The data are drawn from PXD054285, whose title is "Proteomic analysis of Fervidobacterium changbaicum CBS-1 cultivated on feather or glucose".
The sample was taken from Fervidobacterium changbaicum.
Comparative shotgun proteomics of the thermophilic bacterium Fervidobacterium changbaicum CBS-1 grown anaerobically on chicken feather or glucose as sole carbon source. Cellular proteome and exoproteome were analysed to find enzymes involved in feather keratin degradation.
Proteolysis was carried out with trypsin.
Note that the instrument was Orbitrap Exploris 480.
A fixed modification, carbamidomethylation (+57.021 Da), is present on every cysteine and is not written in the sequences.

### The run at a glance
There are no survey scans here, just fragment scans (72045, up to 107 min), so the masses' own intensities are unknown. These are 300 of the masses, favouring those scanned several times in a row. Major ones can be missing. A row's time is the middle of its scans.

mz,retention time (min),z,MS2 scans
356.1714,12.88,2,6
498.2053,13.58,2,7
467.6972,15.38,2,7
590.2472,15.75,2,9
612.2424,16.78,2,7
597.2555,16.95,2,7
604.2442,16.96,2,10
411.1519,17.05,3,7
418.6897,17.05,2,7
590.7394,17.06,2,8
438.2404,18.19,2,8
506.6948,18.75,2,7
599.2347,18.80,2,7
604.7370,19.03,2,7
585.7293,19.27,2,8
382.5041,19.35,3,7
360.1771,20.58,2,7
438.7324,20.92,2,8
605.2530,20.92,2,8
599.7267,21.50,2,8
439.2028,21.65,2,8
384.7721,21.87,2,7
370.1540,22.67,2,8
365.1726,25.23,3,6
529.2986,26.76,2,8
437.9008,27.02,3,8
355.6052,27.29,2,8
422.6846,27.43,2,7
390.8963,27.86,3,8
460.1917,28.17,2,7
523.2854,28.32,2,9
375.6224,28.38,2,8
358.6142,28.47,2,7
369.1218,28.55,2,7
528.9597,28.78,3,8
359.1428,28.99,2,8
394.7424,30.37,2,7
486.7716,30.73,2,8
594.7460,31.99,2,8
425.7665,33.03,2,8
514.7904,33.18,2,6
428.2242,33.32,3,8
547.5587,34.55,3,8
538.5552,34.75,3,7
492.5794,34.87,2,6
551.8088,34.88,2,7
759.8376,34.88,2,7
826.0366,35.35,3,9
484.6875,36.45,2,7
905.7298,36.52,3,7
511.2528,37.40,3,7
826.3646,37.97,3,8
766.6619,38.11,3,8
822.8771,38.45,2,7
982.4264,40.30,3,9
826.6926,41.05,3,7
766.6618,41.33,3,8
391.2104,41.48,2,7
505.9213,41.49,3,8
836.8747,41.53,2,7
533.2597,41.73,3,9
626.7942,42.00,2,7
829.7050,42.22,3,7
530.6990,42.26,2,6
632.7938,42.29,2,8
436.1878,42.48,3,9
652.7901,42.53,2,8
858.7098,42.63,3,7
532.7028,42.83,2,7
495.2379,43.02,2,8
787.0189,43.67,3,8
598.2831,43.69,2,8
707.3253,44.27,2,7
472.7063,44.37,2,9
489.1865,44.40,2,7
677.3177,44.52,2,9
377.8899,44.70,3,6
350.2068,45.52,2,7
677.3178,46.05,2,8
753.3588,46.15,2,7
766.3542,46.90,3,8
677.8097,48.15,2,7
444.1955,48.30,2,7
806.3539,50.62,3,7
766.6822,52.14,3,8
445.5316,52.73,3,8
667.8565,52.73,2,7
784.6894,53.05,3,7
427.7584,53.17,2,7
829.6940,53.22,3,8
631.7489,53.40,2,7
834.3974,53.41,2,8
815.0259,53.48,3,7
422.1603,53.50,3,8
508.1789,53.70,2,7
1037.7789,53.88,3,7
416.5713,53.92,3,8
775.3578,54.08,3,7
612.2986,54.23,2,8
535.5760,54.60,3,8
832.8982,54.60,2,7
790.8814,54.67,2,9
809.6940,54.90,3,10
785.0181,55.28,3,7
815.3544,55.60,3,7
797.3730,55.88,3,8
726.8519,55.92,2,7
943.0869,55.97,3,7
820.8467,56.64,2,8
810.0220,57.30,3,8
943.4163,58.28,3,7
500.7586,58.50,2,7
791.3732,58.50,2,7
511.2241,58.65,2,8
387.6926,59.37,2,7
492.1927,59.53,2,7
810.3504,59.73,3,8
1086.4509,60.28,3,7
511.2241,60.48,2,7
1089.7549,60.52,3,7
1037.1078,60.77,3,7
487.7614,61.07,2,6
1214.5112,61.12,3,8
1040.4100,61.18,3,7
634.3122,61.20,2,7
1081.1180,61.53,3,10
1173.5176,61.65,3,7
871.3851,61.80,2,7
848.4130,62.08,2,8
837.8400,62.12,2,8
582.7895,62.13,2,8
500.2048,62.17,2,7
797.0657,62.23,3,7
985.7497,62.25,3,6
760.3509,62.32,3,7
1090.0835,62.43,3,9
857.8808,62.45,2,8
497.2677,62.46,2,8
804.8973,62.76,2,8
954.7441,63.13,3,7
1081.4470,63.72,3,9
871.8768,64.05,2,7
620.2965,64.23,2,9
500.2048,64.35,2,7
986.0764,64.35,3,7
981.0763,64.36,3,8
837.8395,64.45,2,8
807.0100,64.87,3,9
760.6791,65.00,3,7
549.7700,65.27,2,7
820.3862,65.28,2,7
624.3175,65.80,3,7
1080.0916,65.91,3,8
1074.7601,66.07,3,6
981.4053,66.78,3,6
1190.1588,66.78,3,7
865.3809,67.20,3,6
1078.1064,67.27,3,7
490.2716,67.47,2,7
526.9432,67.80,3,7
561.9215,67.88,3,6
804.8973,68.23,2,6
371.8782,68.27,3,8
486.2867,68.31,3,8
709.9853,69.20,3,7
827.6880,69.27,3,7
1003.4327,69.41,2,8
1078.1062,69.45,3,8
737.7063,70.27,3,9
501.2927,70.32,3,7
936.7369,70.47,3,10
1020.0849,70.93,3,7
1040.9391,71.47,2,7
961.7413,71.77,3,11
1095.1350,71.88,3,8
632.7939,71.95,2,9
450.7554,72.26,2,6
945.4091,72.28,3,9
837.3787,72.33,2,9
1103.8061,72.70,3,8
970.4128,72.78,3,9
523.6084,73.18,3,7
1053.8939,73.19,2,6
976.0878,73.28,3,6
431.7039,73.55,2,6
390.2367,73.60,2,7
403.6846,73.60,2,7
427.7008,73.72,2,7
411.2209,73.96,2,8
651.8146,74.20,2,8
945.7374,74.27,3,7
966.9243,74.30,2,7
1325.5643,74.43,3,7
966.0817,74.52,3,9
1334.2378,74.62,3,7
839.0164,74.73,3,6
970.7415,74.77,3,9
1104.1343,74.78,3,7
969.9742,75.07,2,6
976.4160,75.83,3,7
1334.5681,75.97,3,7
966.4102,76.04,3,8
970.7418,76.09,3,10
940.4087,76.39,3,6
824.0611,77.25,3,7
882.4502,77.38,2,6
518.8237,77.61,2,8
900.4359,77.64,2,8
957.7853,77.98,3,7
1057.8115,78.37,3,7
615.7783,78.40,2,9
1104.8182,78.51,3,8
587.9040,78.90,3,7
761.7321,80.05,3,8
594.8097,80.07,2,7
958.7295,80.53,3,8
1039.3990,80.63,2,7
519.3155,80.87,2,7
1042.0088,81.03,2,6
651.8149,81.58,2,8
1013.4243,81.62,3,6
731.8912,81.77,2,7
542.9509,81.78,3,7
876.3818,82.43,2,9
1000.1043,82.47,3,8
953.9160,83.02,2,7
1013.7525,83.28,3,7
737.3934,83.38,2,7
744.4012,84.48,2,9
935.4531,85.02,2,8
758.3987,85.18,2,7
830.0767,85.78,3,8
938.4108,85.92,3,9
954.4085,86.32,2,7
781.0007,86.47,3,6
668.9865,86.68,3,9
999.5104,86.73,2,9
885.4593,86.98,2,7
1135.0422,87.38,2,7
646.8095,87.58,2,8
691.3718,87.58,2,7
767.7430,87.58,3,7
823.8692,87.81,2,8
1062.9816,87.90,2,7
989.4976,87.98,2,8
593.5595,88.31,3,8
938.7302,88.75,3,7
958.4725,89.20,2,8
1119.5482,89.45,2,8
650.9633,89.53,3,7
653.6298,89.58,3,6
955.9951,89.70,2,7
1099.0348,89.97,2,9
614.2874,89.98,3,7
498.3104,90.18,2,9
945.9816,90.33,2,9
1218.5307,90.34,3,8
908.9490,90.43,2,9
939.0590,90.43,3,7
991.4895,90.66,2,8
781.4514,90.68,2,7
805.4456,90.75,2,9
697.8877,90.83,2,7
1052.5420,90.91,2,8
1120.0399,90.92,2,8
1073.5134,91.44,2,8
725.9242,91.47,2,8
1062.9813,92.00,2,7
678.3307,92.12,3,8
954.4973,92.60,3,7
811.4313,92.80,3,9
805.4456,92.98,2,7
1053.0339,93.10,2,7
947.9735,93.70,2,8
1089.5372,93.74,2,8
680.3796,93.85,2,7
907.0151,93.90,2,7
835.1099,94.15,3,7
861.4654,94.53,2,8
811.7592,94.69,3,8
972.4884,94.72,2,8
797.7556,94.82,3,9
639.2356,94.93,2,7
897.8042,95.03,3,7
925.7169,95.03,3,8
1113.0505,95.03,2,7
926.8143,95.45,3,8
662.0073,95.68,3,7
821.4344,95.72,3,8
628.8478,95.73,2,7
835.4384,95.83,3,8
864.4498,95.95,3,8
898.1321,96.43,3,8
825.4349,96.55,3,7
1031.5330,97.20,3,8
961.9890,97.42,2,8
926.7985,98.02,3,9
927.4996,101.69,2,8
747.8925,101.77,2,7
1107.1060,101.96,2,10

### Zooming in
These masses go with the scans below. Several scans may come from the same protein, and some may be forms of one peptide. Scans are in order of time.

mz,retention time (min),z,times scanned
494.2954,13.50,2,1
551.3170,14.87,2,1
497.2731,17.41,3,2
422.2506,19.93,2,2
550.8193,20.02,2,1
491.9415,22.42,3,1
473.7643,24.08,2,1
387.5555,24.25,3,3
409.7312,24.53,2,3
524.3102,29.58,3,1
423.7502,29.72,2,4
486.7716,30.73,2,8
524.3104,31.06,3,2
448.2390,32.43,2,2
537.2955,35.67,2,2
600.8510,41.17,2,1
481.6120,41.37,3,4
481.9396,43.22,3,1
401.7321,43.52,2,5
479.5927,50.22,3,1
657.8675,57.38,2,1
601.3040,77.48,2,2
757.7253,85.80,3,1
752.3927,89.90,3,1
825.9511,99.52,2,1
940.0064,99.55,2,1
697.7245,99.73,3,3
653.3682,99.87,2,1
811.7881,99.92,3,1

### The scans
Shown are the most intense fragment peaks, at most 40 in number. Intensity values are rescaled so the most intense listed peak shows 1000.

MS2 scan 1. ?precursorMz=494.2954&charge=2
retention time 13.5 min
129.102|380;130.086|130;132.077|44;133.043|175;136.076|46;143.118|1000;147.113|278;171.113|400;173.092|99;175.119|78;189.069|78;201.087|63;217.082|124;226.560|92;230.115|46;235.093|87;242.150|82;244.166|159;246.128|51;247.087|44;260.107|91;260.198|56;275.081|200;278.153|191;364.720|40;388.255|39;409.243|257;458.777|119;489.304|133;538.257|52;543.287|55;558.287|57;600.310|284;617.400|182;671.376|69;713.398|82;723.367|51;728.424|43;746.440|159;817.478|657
First choice: AVAEKTQLK [firm, 99%]
Protein: HU family DNA-binding protein (CBS1_08035, A0ABX5QTF4)
Peaks accounted for:
143.118	a2
817.478	y7
171.113	b2
129.102	y1-H2O
147.113	y1
409.243	y7^2
617.400	y5
746.440	y6
489.304	y4
130.086	y1-NH3
458.777	y8^2
173.092	internal-AE-CO
242.150	b3
201.087	internal-AE
260.198	y2
230.115	internal-TQ
728.424	y6-H2O
364.720	y6-H2O^2
388.255	y3

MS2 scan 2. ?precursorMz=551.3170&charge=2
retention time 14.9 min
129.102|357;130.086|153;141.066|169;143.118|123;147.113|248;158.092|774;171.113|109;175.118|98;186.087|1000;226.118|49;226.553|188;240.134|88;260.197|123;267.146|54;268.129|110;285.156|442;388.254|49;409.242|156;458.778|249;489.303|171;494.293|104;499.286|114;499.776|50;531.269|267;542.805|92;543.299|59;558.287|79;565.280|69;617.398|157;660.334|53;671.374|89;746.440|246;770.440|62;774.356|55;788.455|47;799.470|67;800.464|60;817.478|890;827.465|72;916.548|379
Compared with scan 1, this peptide measures about 114.04 Da heavier. Recurring here: scan 1's y2, y3, y4, y5, y6, y7, y7^2 and y8^2. Shifted by that mass: that scan's b2 to 285.156 (b3 here).
First choice: NAVAEKTQLK [firm, 99%]
Protein: HU family DNA-binding protein (CBS1_08035, A0ABX5QTF4)
Peaks accounted for:
186.087	b2
817.478	y7
158.092	a2
285.156	b3
916.548	y8
129.102	y1-H2O
458.778	y8^2
147.113	y1
746.440	y6
489.303	y4
617.398	y5
409.242	y7^2
130.086	y1-NH3
143.118	internal-AV-CO
260.197	y2
268.129	b3-NH3
171.113	internal-AV
494.293	y9^2
542.805	parent-NH3^2
799.470	y7-H2O
267.146	b3-H2O
388.254	y3

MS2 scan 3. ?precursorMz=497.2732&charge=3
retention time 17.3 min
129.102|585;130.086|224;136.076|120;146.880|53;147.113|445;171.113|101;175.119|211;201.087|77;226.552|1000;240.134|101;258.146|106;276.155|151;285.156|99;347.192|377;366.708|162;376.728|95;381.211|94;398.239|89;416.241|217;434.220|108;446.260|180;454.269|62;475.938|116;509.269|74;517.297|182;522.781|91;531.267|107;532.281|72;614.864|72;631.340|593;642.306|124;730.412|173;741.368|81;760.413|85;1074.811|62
First choice: M(+15.99)NKKELVNAVAEK [firm, 99%]
Protein: HU family DNA-binding protein (CBS1_08035, A0ABX5QTF4)
Peaks accounted for:
631.340	y6
129.102	y1-H2O
147.113	y1
347.192	y3
130.086	y1-NH3
517.297	y5
446.260	y4
730.412	y7
276.155	y2
475.938	parent-CH4SO^3
258.146	y2-H2O
171.113	internal-AV
285.156	internal-VNA
522.781	b9^2
398.239	internal-LVNA
201.087	internal-AE
614.864	y11^2

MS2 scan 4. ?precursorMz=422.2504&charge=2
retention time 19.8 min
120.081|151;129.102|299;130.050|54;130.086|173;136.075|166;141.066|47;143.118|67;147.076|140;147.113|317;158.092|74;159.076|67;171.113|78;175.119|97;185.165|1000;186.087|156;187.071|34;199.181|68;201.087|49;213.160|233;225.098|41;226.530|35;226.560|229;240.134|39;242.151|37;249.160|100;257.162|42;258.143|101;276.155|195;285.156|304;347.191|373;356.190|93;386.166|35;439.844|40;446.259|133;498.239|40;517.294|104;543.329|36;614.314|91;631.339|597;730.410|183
Against scan 3, this peptide measures about 646.31 Da lighter. The peaks in common include scan 3's y1, y2, y3, y4, y5, y6 and y7.
First choice: LVNAVAEK [firm, 99%]
Protein: HU family DNA-binding protein (CBS1_08035, A0ABX5QTF4)
Peaks accounted for:
185.165	a2
631.339	y6
347.191	y3
147.113	y1
285.156	internal-VNA
129.102	y1-H2O
213.160	b2
276.155	y2
730.410	y7
130.086	y1-NH3
186.087	internal-NA
446.259	y4
517.294	y5
258.143	y2-H2O
356.190	internal-NAVA
614.314	y6-NH3
171.113	internal-AV
158.092	internal-NA-CO
143.118	internal-AV-CO
201.087	internal-AE
242.151	internal-AVA

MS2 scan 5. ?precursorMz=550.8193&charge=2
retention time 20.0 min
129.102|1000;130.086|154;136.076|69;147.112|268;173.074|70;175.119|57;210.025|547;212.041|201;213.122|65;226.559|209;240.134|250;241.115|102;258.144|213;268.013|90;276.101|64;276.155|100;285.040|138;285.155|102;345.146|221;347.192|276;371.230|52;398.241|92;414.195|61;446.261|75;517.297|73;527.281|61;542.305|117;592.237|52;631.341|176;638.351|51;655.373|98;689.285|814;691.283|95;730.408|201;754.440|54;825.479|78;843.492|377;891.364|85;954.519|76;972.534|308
Relative to scan 4, the neutral mass is about 257.14 Da heavier. Recurring here: scan 4's y1, y2, y3, y4, y5, y6 and y7.
First choice: KELVNAVAEK [firm, 99%]
Protein: HU family DNA-binding protein (CBS1_08035, A0ABX5QTF4)
Peaks accounted for:
129.102	y1-H2O
843.492	y8
972.534	y9
347.192	y3
147.112	y1
240.134	b2-H2O
258.144	b2
730.408	y7
631.341	y6
130.086	y1-NH3
542.305	parent-NH3^2
241.115	b2-NH3
285.155	internal-VNA
276.155	y2
655.373	b6
398.241	internal-LVNA
825.479	b8
954.519	b9
446.261	y4
517.297	y5
754.440	b7
371.230	b3
638.351	b6-NH3

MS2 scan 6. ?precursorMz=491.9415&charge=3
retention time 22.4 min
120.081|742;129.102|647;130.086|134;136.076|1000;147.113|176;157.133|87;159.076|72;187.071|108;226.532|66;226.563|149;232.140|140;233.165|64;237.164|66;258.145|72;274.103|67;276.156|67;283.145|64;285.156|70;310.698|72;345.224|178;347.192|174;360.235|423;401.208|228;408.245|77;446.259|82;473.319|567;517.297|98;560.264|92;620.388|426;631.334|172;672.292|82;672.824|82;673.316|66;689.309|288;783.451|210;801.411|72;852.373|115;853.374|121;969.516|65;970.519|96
Compared with scan 3, this peptide measures about 16.00 Da lighter. Shared peaks include that scan's y1, y2, y3, y4 and y5.
First choice: MNKKELVNAVAEK [good, 90%]
Protein: HU family DNA-binding protein (CBS1_08035, A0ABX5QTF4)
Peaks accounted for:
129.102	y1-H2O
147.113	y1
347.192	y3
130.086	y1-NH3
517.297	y5
446.259	y4
258.145	y2-H2O
276.156	y2

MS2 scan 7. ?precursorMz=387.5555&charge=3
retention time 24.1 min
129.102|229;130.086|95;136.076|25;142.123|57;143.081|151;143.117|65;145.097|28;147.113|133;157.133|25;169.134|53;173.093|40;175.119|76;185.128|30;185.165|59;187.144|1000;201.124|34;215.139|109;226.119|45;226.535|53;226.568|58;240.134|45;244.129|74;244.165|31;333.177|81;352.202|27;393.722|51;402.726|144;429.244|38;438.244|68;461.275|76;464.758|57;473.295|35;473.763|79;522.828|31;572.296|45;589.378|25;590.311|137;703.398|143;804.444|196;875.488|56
First choice: TIAATLEKGEK [firm, 99%]
Protein: HU family DNA-binding protein (CBS1_08035, A0ABX5QTF4)
Peaks accounted for:
187.144	a2
129.102	y1-H2O
804.444	y7
143.081	internal-AA
402.726	y7^2
703.398	y6
590.311	y5
147.113	y1
215.139	b2
130.086	y1-NH3
333.177	y3
473.763	y9^2
461.275	y4
244.129	internal-AAT
438.244	y8^2
464.758	y9-H2O^2
875.488	y8
393.722	y7-H2O^2
572.296	y5-H2O
226.119	internal-AAT-H2O
173.093	internal-AT
429.244	y8-H2O^2
185.128	internal-IA
145.097	internal-AT-CO
352.202	y6^2
157.133	internal-IA-CO

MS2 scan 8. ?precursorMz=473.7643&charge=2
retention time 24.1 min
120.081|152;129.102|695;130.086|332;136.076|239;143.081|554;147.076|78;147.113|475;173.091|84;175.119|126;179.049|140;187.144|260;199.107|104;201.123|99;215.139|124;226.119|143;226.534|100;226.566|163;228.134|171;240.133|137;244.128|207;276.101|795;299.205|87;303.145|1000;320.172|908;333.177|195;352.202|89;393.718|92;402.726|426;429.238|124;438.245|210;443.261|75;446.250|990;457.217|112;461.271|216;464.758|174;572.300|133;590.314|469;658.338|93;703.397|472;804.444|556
Against scan 7, the neutral mass is about 214.13 Da lighter. Shared peaks include that scan's y3, y4, y5, y6, y6^2, y7, y7^2 and y8^2.
First choice: AATLEKGEK [firm, 99%]
Protein: HU family DNA-binding protein (CBS1_08035, A0ABX5QTF4)
Peaks accounted for:
129.102	y1-H2O
804.444	y7
143.081	b2
147.113	y1
703.397	y6
590.314	y5
402.726	y7^2
130.086	y1-NH3
187.144	internal-TL-CO
461.271	y4
438.245	y8^2
244.128	b3
333.177	y3
464.758	parent-H2O^2
226.119	b3-H2O
572.300	y5-H2O
215.139	internal-TL
429.238	y8-H2O^2
393.718	y7-H2O^2
352.202	y6^2
173.091	internal-AT
443.261	y4-H2O

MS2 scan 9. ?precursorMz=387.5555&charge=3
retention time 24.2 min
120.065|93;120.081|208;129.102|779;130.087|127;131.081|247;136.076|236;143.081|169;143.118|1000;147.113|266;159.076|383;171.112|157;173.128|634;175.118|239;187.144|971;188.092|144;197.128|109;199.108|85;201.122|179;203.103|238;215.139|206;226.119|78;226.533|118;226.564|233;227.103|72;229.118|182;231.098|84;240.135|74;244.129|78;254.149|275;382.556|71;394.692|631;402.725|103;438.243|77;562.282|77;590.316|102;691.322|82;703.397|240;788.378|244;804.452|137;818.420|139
The same precursor as scan 7 and at about the same time. Shared peaks include that scan's b2, y1, y5, y6, y7, y7^2 and y8^2.
First choice: TIAATLEKGEK [firm, 99%]
Protein: HU family DNA-binding protein (CBS1_08035, A0ABX5QTF4)
Peaks accounted for:
187.144	a2
129.102	y1-H2O
147.113	y1
703.397	y6
215.139	b2
804.452	y7
130.087	y1-NH3
197.128	b2-H2O
402.725	y7^2
590.316	y5
226.119	internal-AAT-H2O
244.129	internal-AAT
438.243	y8^2

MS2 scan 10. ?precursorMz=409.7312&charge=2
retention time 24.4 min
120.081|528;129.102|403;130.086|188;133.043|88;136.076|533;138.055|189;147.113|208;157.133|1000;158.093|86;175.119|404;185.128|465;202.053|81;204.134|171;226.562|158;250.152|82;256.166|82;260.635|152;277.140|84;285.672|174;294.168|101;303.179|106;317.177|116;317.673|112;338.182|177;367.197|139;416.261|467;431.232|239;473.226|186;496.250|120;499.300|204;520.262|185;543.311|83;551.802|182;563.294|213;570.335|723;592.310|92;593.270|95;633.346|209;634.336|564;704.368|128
First choice: ALAM(+15.99)GALR [firm, 98%]
Protein: Probable butyrate kinase (buk, A0ABX5QPX2)
Peaks accounted for:
157.133	a2
570.335	y6-CH4SO
634.336	y6
416.261	y4
185.128	b2
175.119	y1
563.294	y5
499.300	y5-CH4SO
285.672	y6-CH4SO^2
317.673	y6^2
158.093	y1-NH3
256.166	b3

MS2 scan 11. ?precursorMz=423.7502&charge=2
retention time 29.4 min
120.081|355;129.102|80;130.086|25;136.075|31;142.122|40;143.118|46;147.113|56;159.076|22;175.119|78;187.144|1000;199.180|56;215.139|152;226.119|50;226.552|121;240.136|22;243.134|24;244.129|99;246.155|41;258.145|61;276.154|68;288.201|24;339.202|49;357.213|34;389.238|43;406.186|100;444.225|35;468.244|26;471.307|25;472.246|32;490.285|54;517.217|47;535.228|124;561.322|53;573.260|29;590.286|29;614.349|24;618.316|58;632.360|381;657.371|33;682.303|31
Relative to scan 7, this peptide measures about 314.16 Da lighter. Shared peaks include that scan's b2 and y1. Moved by the same mass: that scan's y5 to 276.154 (y2 here), y6 to 389.238 (y3 here), y7 to 490.285 (y4 here), y8 to 561.322 (y5 here).
First choice: TIAATLEK [firm, 99%]
Protein: HU family DNA-binding protein (CBS1_08035, A0ABX5QTF4)
Peaks accounted for:
187.144	a2
632.360	y6
215.139	b2
244.129	internal-AAT
129.102	y1-H2O
276.154	y2
258.145	y2-H2O
147.113	y1
490.285	y4
561.322	y5
226.119	internal-AAT-H2O
339.202	b4-H2O
389.238	y3
357.213	b4
130.086	y1-NH3
243.134	internal-LE
614.349	y6-H2O

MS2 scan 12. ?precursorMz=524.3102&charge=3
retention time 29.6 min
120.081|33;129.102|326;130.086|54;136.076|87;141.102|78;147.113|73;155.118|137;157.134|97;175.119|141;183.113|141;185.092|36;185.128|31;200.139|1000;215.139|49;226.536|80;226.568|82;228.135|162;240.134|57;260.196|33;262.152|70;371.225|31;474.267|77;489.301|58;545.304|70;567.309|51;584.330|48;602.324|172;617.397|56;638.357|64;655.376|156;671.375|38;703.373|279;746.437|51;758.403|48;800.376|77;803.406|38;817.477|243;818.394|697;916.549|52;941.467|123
Relative to scan 2, this peptide measures about 469.29 Da heavier. The peaks in common include scan 2's y1, y2, y4, y5, y6, y7 and y8. Shifted by that mass: that scan's b2 to 655.376 (b6 here).
First choice: KELVNAVAEKTQLK [firm, 99%]
Protein: HU family DNA-binding protein (CBS1_08035, A0ABX5QTF4)
Peaks accounted for:
129.102	y1-H2O
817.477	y7
655.376	b6
147.113	y1
638.357	b6-NH3
489.301	y4
240.134	b2-H2O
617.397	y5
130.086	y1-NH3
916.549	y8
567.309	b5-NH3
746.437	y6
584.330	b5
260.196	y2
371.225	b3
Further peaks fit a co-eluting peptide: NIDTGAGLER, charge 2, m/z 523.27; its peaks: y1 175.119, b2 228.135, y4 474.267, y5 545.304, y6 602.324, y7 703.373, y8 818.394

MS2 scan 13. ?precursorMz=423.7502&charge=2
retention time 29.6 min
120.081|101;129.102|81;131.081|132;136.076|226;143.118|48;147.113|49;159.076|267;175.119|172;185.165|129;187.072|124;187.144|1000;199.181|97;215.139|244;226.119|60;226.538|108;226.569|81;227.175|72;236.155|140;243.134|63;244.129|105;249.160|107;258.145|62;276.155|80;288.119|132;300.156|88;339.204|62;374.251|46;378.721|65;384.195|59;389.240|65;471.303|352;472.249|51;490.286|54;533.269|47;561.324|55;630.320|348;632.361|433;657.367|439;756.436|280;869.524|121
The same precursor as scan 11 and at about the same time. Recurring here: scan 11's b2, y1, y2, y3, y4, y5 and y6.
First choice: TIAATLEK [firm, 99%]
Protein: HU family DNA-binding protein (CBS1_08035, A0ABX5QTF4)
Peaks accounted for:
187.144	a2
632.361	y6
215.139	b2
244.129	internal-AAT
129.102	y1-H2O
276.155	y2
389.240	y3
258.145	y2-H2O
339.204	b4-H2O
226.119	internal-AAT-H2O
561.324	y5
490.286	y4
147.113	y1

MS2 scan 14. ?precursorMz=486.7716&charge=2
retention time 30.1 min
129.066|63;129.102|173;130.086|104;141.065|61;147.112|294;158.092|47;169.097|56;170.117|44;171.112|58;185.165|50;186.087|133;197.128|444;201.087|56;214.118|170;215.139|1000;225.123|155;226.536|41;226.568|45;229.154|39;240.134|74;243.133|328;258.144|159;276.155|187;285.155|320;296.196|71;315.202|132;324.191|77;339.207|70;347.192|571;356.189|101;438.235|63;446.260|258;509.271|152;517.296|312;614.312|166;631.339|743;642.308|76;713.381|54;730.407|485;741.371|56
Relative to scan 5, this peptide measures about 128.10 Da lighter. Recurring here: scan 5's y1, y2, y3, y4, y5, y6 and y7. Moved by the same mass: that scan's b3 to 243.133 (b2 here).
First choice: ELVNAVAEK [firm, 99%]
Protein: HU family DNA-binding protein (CBS1_08035, A0ABX5QTF4)
Peaks accounted for:
215.139	a2
631.339	y6
347.192	y3
730.407	y7
243.133	b2
285.155	internal-VNA
517.296	y5
147.112	y1
446.260	y4
276.155	y2
129.102	y1-H2O
214.118	internal-VN
614.312	y6-NH3
258.144	y2-H2O
225.123	b2-H2O
509.271	b5-H2O
186.087	internal-NA
130.086	y1-NH3
324.191	b3-H2O
438.235	b4-H2O
171.112	internal-AV
201.087	internal-AE
713.381	y7-NH3
158.092	internal-NA-CO

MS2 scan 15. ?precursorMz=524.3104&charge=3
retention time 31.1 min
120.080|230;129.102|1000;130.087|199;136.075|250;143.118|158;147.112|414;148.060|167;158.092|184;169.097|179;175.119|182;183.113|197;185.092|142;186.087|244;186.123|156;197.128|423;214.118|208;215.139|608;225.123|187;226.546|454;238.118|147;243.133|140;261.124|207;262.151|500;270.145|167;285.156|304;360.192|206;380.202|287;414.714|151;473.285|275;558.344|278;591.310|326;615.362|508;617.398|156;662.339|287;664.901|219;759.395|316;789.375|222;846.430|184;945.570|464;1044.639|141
Compared with scan 14, the neutral mass is about 598.38 Da heavier. Shared peaks include that scan's b2 and y1. Moved by the same mass: that scan's y3 to 945.570 (y8 here), y4 to 1044.639 (y9 here).
First choice: ELVNAVAEKTQLKK [firm, 99%]
Protein: HU family DNA-binding protein (CBS1_08035, A0ABX5QTF4)
Peaks accounted for:
129.102	y1-H2O
215.139	a2
615.362	y11^2
945.570	y8
147.112	y1
285.156	internal-VNA
558.344	y10^2
473.285	y8^2
664.901	y12^2
130.087	y1-NH3
225.123	b2-H2O
617.398	y5
1044.639	y9
243.133	b2

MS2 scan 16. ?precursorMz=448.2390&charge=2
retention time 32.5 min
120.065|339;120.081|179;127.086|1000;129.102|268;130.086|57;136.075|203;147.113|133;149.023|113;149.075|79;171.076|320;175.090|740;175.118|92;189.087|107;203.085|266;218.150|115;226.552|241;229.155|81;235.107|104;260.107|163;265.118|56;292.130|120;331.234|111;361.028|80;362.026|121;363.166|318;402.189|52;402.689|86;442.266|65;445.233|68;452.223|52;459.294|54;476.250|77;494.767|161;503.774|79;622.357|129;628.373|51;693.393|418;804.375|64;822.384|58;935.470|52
First choice: AMAYQIAK [firm, 99%]
Protein: Probable butyrate kinase (buk, A0ABX5QPX2)
Peaks accounted for:
175.090	a2
693.393	y6
363.166	internal-AYQ
129.102	y1-H2O
203.085	b2
136.075	imm. Y
147.113	y1
622.357	y5
218.150	y2
331.234	y3
476.250	internal-AYQI
442.266	y4-NH3
130.086	y1-NH3
459.294	y4

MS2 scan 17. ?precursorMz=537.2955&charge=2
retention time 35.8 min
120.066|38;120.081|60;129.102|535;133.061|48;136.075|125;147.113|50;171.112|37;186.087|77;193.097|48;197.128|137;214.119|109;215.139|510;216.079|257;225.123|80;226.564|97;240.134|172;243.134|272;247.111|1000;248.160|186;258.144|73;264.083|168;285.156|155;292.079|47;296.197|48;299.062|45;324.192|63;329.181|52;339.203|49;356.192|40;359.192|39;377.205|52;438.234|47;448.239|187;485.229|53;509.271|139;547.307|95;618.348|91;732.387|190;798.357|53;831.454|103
Compared with scan 14, this peptide measures about 101.05 Da heavier. The peaks in common include scan 14's b2. Moved by the same mass: scan 14's y1 to 248.160 (y2 here), y2 to 377.205 (y3 here), y3 to 448.239 (y4 here), y4 to 547.307 (y5 here), y5 to 618.348 (y6 here).
First choice: ELVNAVAEKT [firm, 99%]
Protein: HU family DNA-binding protein (CBS1_08035, A0ABX5QTF4)
Peaks accounted for:
215.139	a2
243.134	b2
732.387	y7
448.239	y4
248.160	y2
285.156	internal-VNA
509.271	b5-H2O
831.454	y8
547.307	y5
618.348	y6
225.123	b2-H2O
324.192	b3-H2O
377.205	y3
329.181	internal-AEK
438.234	b4-H2O
356.192	internal-NAVA
359.192	y3-H2O
120.066	y1

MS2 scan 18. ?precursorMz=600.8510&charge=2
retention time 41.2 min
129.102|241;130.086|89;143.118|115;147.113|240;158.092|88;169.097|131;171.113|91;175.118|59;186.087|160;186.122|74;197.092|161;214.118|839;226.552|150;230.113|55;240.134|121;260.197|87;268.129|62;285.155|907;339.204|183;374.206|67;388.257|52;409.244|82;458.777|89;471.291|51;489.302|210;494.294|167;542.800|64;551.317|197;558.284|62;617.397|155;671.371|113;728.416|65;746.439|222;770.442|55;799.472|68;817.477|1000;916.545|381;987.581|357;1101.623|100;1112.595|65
Against scan 2, the neutral mass is about 99.07 Da heavier. Shared peaks include scan 2's y4, y5, y6, y7, y7^2, y8, y8^2 and y9^2. Moved by the same mass: scan 2's b2 to 285.155 (b3 here).
First choice: VNAVAEKTQLK [firm, 99%]
Protein: HU family DNA-binding protein (CBS1_08035, A0ABX5QTF4)
Peaks accounted for:
817.477	y7
285.155	b3
214.118	b2
916.545	y8
987.581	y9
129.102	y1-H2O
147.113	y1
746.439	y6
489.302	y4
551.317	y10^2
494.294	y9^2
197.092	b2-NH3
186.087	internal-NA
617.397	y5
143.118	internal-AV-CO
1101.623	y10
171.113	internal-AV
458.777	y8^2
130.086	y1-NH3
158.092	internal-NA-CO
260.197	y2
409.244	y7^2
186.122	a2
799.472	y7-H2O
542.800	y10-NH3^2
268.129	b3-NH3
230.113	internal-TQ
388.257	y3
471.291	y4-H2O

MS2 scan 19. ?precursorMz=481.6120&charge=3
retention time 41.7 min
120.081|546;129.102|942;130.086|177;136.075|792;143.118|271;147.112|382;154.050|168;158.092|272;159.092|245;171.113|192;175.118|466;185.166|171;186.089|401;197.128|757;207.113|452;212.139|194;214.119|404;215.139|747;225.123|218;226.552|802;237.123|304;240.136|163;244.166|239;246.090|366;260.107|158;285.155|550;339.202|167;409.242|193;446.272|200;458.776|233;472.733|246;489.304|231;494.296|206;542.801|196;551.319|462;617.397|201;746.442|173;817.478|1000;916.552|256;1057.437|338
Compared with scan 12, this peptide measures about 128.09 Da lighter. Shared peaks include scan 12's y1, y4, y5, y6, y7 and y8.
First choice: ELVNAVAEKTQLK [firm, 99%]
Protein: HU family DNA-binding protein (CBS1_08035, A0ABX5QTF4)
Peaks accounted for:
817.478	y7
129.102	y1-H2O
215.139	a2
285.155	internal-VNA
551.319	y10^2
147.112	y1
916.552	y8
458.776	y8^2
489.304	y4
225.123	b2-H2O
494.296	y9^2
617.397	y5
542.801	y10-NH3^2
409.242	y7^2
130.086	y1-NH3
746.442	y6

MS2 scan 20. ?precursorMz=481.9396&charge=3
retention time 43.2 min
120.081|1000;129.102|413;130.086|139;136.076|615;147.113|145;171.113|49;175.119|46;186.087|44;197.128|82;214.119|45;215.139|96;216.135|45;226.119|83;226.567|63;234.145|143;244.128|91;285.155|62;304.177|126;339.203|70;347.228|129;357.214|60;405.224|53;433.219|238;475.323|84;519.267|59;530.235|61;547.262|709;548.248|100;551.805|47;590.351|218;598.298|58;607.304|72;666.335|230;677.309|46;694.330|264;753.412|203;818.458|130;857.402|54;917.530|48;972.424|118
Relative to scan 19, the neutral mass is about 0.98 Da heavier. The peaks in common include scan 19's y1. Moved by the same mass, divided by the ion's charge: that scan's y7 to 818.458, y8 to 917.530, y10^2 to 551.805.
First choice: ELVNAVAEKTQ(+0.98)LK [fair, 75%]
Protein: HU family DNA-binding protein (CBS1_08035, A0ABX5QTF4), if the peptide is right
Peaks accounted for:
129.102	y1-H2O
147.113	y1
130.086	y1-NH3
818.458	y7
215.139	a2
917.530	y8
551.805	y10^2

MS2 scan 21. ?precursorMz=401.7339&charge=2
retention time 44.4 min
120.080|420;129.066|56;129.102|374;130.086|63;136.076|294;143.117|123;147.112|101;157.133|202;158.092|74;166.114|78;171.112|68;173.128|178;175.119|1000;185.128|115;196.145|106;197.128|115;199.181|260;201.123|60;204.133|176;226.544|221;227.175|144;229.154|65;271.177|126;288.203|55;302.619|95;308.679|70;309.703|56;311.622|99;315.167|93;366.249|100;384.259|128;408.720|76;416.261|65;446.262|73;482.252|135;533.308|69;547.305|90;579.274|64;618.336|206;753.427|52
Against scan 10, this peptide measures about 15.99 Da lighter. Recurring here: scan 10's b2, y1 and y4. Moved by the same mass: that scan's y5 to 547.305, y6 to 618.336.
First choice: ALAMGALR [firm, 98%]
Protein: Probable butyrate kinase (buk, A0ABX5QPX2)
Peaks accounted for:
175.119	y1
618.336	y6
157.133	a2
271.177	y2-NH3
185.128	b2
547.305	y5
158.092	y1-NH3
416.261	y4
288.203	y2

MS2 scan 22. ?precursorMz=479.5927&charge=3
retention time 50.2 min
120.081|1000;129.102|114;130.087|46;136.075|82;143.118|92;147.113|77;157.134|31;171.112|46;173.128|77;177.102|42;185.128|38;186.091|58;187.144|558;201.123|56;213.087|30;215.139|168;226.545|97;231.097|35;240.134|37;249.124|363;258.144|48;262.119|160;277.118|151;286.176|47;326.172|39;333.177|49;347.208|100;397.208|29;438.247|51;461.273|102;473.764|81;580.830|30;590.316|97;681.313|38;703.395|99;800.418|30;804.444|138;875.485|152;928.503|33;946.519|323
Compared with scan 7, this peptide measures about 276.11 Da heavier. Recurring here: scan 7's y3, y4, y5, y6, y7, y8, y8^2 and y9^2.
First choice: FETIAATLEKGEK [firm, 99%]
Protein: HU family DNA-binding protein (CBS1_08035, A0ABX5QTF4)
Peaks accounted for:
120.081	imm. F
187.144	internal-TI-CO
249.124	a2
946.519	y9
215.139	internal-TI
875.485	y8
277.118	b2
804.444	y7
129.102	y1-H2O
461.273	y4
703.395	y6
590.316	y5
473.764	y9^2
147.113	y1
438.247	y8^2
333.177	y3
258.144	y2-H2O
286.176	internal-TIA
130.087	y1-NH3
185.128	internal-IA
231.097	internal-ET
928.503	y9-H2O
157.134	internal-IA-CO
213.087	internal-ET-H2O
580.830	y11^2

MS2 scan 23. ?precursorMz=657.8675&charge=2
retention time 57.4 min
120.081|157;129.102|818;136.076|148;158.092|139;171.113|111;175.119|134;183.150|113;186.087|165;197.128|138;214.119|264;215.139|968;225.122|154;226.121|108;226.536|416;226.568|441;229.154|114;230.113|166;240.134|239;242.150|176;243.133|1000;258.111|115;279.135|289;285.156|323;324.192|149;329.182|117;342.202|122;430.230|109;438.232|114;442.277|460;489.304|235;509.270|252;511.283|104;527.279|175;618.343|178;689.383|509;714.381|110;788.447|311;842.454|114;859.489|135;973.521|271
Compared with scan 19, this peptide measures about 128.09 Da lighter. Shifted by that mass: scan 19's y5 to 489.304 (y4 here), y6 to 618.343 (y5 here), y7 to 689.383 (y6 here), y8 to 788.447 (y7 here).
First choice: ELVNAVAEKTQL [firm, 99%]
Protein: HU family DNA-binding protein (CBS1_08035, A0ABX5QTF4)
Peaks accounted for:
243.133	b2
215.139	a2
689.383	y6
285.156	internal-VNA
788.447	y7
973.521	y9
214.119	internal-VN
509.270	b5-H2O
489.304	y4
618.343	y5
242.150	y2-H2O
527.279	b5
230.113	internal-TQ
186.087	internal-NA
225.122	b2-H2O
324.192	b3-H2O
158.092	internal-NA-CO
859.489	y8
342.202	b3
329.182	internal-AEK
842.454	y8-NH3
438.232	b4-H2O
171.113	internal-AV
430.230	internal-AEKT

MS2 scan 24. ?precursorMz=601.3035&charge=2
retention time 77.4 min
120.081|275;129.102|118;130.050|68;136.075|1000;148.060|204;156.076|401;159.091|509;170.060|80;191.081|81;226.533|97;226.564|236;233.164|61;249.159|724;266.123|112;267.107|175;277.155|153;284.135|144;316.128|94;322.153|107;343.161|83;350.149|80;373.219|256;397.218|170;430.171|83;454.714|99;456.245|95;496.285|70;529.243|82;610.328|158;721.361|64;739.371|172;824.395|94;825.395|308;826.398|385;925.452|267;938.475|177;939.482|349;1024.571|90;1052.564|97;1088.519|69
First choice: IYWENVLQH [firm, 99%]
Protein: Probable butyrate kinase (buk, A0ABX5QPX2)
Peaks accounted for:
136.075	imm. Y
249.159	a2
159.091	imm. W
156.076	y1
925.452	y7
267.107	y2-NH3
739.371	y6
397.218	y3
610.328	y5
277.155	b2
284.135	y2
266.123	y2-H2O
322.153	internal-YW-CO
454.714	y7-NH3^2
456.245	internal-ENVL
316.128	internal-WE
430.171	internal-WEN
343.161	internal-ENV
529.243	internal-WENV
350.149	internal-YW
496.285	y4
1088.519	y8
721.361	y6-H2O

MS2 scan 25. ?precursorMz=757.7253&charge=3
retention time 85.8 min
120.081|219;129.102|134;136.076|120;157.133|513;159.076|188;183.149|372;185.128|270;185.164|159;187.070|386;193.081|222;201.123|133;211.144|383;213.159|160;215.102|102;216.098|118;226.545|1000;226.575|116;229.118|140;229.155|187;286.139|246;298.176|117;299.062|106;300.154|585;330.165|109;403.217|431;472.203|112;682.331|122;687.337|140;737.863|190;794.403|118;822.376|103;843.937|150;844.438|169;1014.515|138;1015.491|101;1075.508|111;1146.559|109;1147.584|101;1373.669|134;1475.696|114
First choice: GEVDAIVLTGGLAYDKEFM(+15.99)VK [good, 90%]
Protein: Probable butyrate kinase (buk, A0ABX5QPX2)
Peaks accounted for:
300.154	internal-DAI
187.070	b2
286.139	b3
120.081	imm. F
737.863	y13^2
159.076	a2
229.155	y2-NH3
844.438	y15^2 isotope
843.937	y15^2
687.337	y12^2
129.102	y1-H2O
1373.669	y12
136.076	imm. Y
794.403	y14^2
216.098	internal-TGG
472.203	b5
1075.508	y8

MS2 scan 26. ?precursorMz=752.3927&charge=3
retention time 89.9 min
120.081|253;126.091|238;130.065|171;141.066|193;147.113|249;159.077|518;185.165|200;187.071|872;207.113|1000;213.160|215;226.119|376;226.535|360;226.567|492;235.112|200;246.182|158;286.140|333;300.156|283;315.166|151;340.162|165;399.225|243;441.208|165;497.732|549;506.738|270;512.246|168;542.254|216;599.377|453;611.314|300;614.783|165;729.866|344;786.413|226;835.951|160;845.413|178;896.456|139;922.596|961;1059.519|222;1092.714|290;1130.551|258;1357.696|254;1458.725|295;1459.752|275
Compared with scan 25, the neutral mass is about 16.00 Da lighter. Recurring here: scan 25's b2 and b3. Shifted by that mass, divided by the ion's charge: scan 25's y8 to 1059.519, y12 to 1357.696, y13^2 to 729.866, y14^2 to 786.413, y15^2 to 835.951.
First choice: GEVDAIVLTGGLAYDKEFMVK [firm, 99%]
Protein: Probable butyrate kinase (buk, A0ABX5QPX2)
Peaks accounted for:
187.071	b2
159.077	a2
729.866	y13^2
286.140	b3
1458.725	y13
300.156	internal-DAI
1130.551	y9
1357.696	y12
120.081	imm. F
147.113	y1
399.225	internal-VDAI
786.413	y14^2
1059.519	y8
835.951	y15^2
246.182	y2
896.456	y7

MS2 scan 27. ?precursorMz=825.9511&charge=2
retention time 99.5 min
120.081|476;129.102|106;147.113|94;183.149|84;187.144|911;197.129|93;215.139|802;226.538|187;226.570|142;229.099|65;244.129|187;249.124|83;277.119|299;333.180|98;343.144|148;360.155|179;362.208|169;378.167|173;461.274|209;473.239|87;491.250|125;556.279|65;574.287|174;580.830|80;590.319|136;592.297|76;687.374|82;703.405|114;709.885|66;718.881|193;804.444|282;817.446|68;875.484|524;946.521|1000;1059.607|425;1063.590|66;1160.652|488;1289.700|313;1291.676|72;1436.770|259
Against scan 22, this peptide measures about 214.13 Da heavier. Shared peaks include that scan's y3, y4, y5, y6, y7, y8, y9 and y11^2. Shifted by that mass: scan 22's b2 to 491.250 (b4 here).
First choice: TLFETIAATLEKGEK [firm, 99%]
Protein: HU family DNA-binding protein (CBS1_08035, A0ABX5QTF4)
Peaks accounted for:
946.521	y9
187.144	a2
215.139	b2
875.484	y8
1160.652	y11
120.081	imm. F
1059.607	y10
1289.700	y12
277.119	internal-FE
804.444	y7
1436.770	y13
461.274	y4
718.881	y13^2
244.129	internal-AAT
360.155	internal-FET-H2O
574.287	b5-H2O
378.167	internal-FET
362.208	b3
590.319	y5
491.250	b4
703.405	y6
129.102	y1-H2O
333.180	y3
147.113	y1
197.129	b2-H2O
473.239	b4-H2O
249.124	internal-FE-CO
687.374	b6-H2O
580.830	y11^2
592.297	b5
817.446	parent-NH3^2
709.885	y13-H2O^2

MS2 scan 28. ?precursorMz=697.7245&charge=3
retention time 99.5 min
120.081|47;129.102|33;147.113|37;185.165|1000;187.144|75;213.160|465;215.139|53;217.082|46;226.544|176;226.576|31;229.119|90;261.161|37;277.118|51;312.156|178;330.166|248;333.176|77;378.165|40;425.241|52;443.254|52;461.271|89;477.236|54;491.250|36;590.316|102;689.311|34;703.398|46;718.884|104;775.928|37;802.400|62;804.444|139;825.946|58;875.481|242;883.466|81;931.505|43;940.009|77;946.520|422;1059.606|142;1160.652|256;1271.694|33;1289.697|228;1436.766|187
Relative to scan 27, this peptide measures about 440.26 Da heavier. The peaks in common include that scan's y7, y8, y9, y10, y11, y12, y13 and y13^2. Shifted by that mass: scan 27's b4 to 931.505 (b8 here).
First choice: LVIDTLFETIAATLEKGEK [firm, 99%]
Protein: HU family DNA-binding protein (CBS1_08035, A0ABX5QTF4)
Peaks accounted for:
185.165	a2
213.160	b2
946.520	y9
1160.652	y11
330.166	internal-IDT
875.481	y8
1289.697	y12
1436.766	y13
312.156	internal-IDT-H2O
1059.606	y10
804.444	y7
718.884	y13^2
590.316	y5
229.119	internal-ID
461.271	y4
883.466	y16^2
940.009	y17^2
333.176	y3
187.144	internal-TL-CO
825.946	y15^2
477.236	internal-DTLF
215.139	internal-TL
277.118	internal-FE
120.081	imm. F
217.082	internal-DT
703.398	y6
931.505	b8
378.165	internal-FET
261.161	internal-LF
147.113	y1
491.250	internal-TLFE
129.102	y1-H2O
1271.694	y12-H2O

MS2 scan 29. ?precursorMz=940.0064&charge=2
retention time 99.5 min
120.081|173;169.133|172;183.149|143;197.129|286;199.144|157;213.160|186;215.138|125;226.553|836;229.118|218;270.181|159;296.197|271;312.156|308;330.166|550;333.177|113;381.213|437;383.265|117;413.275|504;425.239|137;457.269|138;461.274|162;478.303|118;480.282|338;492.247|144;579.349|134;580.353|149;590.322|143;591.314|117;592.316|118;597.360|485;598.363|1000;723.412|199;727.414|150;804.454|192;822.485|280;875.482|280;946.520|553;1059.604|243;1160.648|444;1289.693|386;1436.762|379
Against scan 28, the neutral mass is about 212.15 Da lighter. Shared peaks include scan 28's y3, y4, y7, y8, y9, y10, y11 and y13.
First choice: IDTLFETIAATLEKGEK [firm, 99%]
Protein: HU family DNA-binding protein (CBS1_08035, A0ABX5QTF4)
Peaks accounted for:
946.520	y9
330.166	b3
1160.648	y11
1289.693	b12
1436.762	y13
312.156	b3-H2O
875.482	y8
1059.604	y10
229.118	b2
804.454	y7
120.081	imm. F
461.274	y4
590.322	b5
425.239	b4-H2O
333.177	y3

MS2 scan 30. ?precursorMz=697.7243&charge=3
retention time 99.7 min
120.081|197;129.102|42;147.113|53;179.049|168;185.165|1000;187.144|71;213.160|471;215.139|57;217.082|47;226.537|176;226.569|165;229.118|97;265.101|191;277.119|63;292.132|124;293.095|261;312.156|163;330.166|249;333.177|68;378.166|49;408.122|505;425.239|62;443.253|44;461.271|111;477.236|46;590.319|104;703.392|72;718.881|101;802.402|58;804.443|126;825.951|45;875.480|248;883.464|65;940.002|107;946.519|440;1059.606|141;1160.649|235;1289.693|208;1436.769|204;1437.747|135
Same precursor as scan 28 and at about the same time. The peaks in common include scan 28's y10, y11, y12, y13, y13^2, y15^2, y16^2 and y17^2.
First choice: LVIDTLFETIAATLEKGEK [firm, 99%]
Protein: HU family DNA-binding protein (CBS1_08035, A0ABX5QTF4)
Peaks accounted for:
185.165	a2
213.160	b2
946.519	y9
330.166	internal-IDT
875.480	y8
1160.649	y11
1289.693	y12
1436.769	y13
120.081	imm. F
312.156	internal-IDT-H2O
1059.606	y10
804.443	y7
461.271	y4
940.002	y17^2
590.319	y5
718.881	y13^2
229.118	internal-ID
703.392	y6
187.144	internal-TL-CO
333.177	y3
883.464	y16^2
277.119	internal-FE
215.139	internal-TL
147.113	y1
378.166	internal-FET
217.082	internal-DT
477.236	internal-DTLF
825.951	y15^2
443.253	internal-IDTL
129.102	y1-H2O

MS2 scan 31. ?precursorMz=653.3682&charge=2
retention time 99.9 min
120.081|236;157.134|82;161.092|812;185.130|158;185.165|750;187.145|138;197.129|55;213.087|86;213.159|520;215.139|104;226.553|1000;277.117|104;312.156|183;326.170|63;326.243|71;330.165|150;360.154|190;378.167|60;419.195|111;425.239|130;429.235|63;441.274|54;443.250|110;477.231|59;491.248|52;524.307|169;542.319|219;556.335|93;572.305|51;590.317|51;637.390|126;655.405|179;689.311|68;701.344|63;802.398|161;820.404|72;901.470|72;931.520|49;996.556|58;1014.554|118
Compared with scan 28, this peptide measures about 785.43 Da lighter. Shared peaks include that scan's b2 and b8. Shifted by that mass: that scan's y9 to 161.092 (y2 here).
First choice: LVIDTLFETIAA [firm, 99%]
Protein: HU family DNA-binding protein (CBS1_08035, A0ABX5QTF4)
Peaks accounted for:
161.092	y2
185.165	a2
213.159	b2
120.081	imm. F
542.319	b5
360.154	internal-FET-H2O
312.156	internal-IDT-H2O
655.405	b6
524.307	b5-H2O
185.130	internal-IA
330.165	internal-IDT
187.145	internal-TL-CO
637.390	b6-H2O
1014.554	b9-H2O
443.250	internal-IDTL
215.139	internal-TL
277.117	internal-FE
157.134	internal-IA-CO
326.243	b3
429.235	internal-VIDT
378.167	internal-FET
197.129	internal-TL-H2O
441.274	b4
491.248	internal-TLFE
931.520	b8

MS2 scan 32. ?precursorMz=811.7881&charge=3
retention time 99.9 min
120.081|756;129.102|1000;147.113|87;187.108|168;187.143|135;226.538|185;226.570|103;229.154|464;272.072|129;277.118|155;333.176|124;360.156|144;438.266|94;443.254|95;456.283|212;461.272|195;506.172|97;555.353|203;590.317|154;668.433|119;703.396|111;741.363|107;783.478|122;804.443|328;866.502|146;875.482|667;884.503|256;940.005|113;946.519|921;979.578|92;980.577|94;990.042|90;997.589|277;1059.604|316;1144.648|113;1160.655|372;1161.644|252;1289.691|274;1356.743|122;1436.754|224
Compared with scan 28, this peptide measures about 342.19 Da heavier. Shared peaks include scan 28's y7, y8, y9, y10, y11, y12, y13 and y17^2. Moved by the same mass: scan 28's b2 to 555.353 (b5 here).
First choice: DVKLVIDTLFETIAATLEKGEK [firm, 99%]
Protein: HU family DNA-binding protein (CBS1_08035, A0ABX5QTF4)
Peaks accounted for:
129.102	y1-H2O
946.519	y9
120.081	imm. F
875.482	y8
1160.655	y11
804.443	y7
1059.604	y10
997.589	b9
1289.691	y12
884.503	b8
1436.754	y13
456.283	b4
555.353	b5
461.272	y4
187.108	a2
277.118	internal-FE
590.317	y5
866.502	b8-H2O
333.176	y3
1356.743	b12-H2O
668.433	b6
940.005	y17^2
1144.648	b10
703.396	y6
438.266	b4-H2O
980.577	b9-NH3
979.578	b9-H2O
147.113	y1

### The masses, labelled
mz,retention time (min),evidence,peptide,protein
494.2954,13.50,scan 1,AVAEKTQLK,HU family DNA-binding protein (A0ABX5QTF4)
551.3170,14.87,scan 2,NAVAEKTQLK,HU family DNA-binding protein (A0ABX5QTF4)
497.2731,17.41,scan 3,M(+15.99)NKKELVNAVAEK,HU family DNA-binding protein (A0ABX5QTF4)
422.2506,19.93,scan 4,LVNAVAEK,HU family DNA-binding protein (A0ABX5QTF4)
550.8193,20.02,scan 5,KELVNAVAEK,HU family DNA-binding protein (A0ABX5QTF4)
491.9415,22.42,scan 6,MNKKELVNAVAEK,HU family DNA-binding protein (A0ABX5QTF4)
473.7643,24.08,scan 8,AATLEKGEK,HU family DNA-binding protein (A0ABX5QTF4)
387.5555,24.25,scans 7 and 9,TIAATLEKGEK,HU family DNA-binding protein (A0ABX5QTF4)
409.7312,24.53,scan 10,ALAM(+15.99)GALR,buk
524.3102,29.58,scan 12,KELVNAVAEKTQLK,HU family DNA-binding protein (A0ABX5QTF4)
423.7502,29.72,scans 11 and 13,TIAATLEK,HU family DNA-binding protein (A0ABX5QTF4)
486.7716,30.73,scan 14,ELVNAVAEK,HU family DNA-binding protein (A0ABX5QTF4)
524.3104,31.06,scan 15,ELVNAVAEKTQLKK,HU family DNA-binding protein (A0ABX5QTF4)
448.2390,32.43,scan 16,AMAYQIAK,buk
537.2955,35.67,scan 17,ELVNAVAEKT,HU family DNA-binding protein (A0ABX5QTF4)
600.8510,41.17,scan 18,VNAVAEKTQLK,HU family DNA-binding protein (A0ABX5QTF4)
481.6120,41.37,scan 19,ELVNAVAEKTQLK,HU family DNA-binding protein (A0ABX5QTF4)
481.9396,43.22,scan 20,ELVNAVAEKTQ(+0.98)LK (uncertain),"HU family DNA-binding protein (A0ABX5QTF4), if the peptide is right"
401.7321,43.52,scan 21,ALAMGALR,buk
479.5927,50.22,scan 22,FETIAATLEKGEK,HU family DNA-binding protein (A0ABX5QTF4)
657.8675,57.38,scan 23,ELVNAVAEKTQL,HU family DNA-binding protein (A0ABX5QTF4)
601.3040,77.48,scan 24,IYWENVLQH,buk
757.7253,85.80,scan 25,GEVDAIVLTGGLAYDKEFM(+15.99)VK,buk
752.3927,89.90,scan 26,GEVDAIVLTGGLAYDKEFMVK,buk
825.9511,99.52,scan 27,TLFETIAATLEKGEK,HU family DNA-binding protein (A0ABX5QTF4)
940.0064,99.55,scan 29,IDTLFETIAATLEKGEK,HU family DNA-binding protein (A0ABX5QTF4)
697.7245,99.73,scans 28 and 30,LVIDTLFETIAATLEKGEK,HU family DNA-binding protein (A0ABX5QTF4)
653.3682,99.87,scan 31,LVIDTLFETIAA,HU family DNA-binding protein (A0ABX5QTF4)
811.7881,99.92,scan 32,DVKLVIDTLFETIAATLEKGEK,HU family DNA-binding protein (A0ABX5QTF4)

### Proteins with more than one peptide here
- Scans 1, 2, 3, 4, 5, 6, 7, 8, 9, 11, 12, 13, 14, 15, 17, 18, 19, 22, 23, 27, 28, 29, 30, 31 and 32: 21 peptides of HU family DNA-binding protein (CBS1_08035, A0ABX5QTF4). These scans cover residues 1-18 and 20-41 of its 91 residues. Scan 20 may belong here too.
- Scans 10, 16, 21, 24, 25 and 26: 4 peptides of Probable butyrate kinase (buk, A0ABX5QPX2). These scans cover residues 275-282, 293-313, 336-343 and 353-361 of its 361 residues.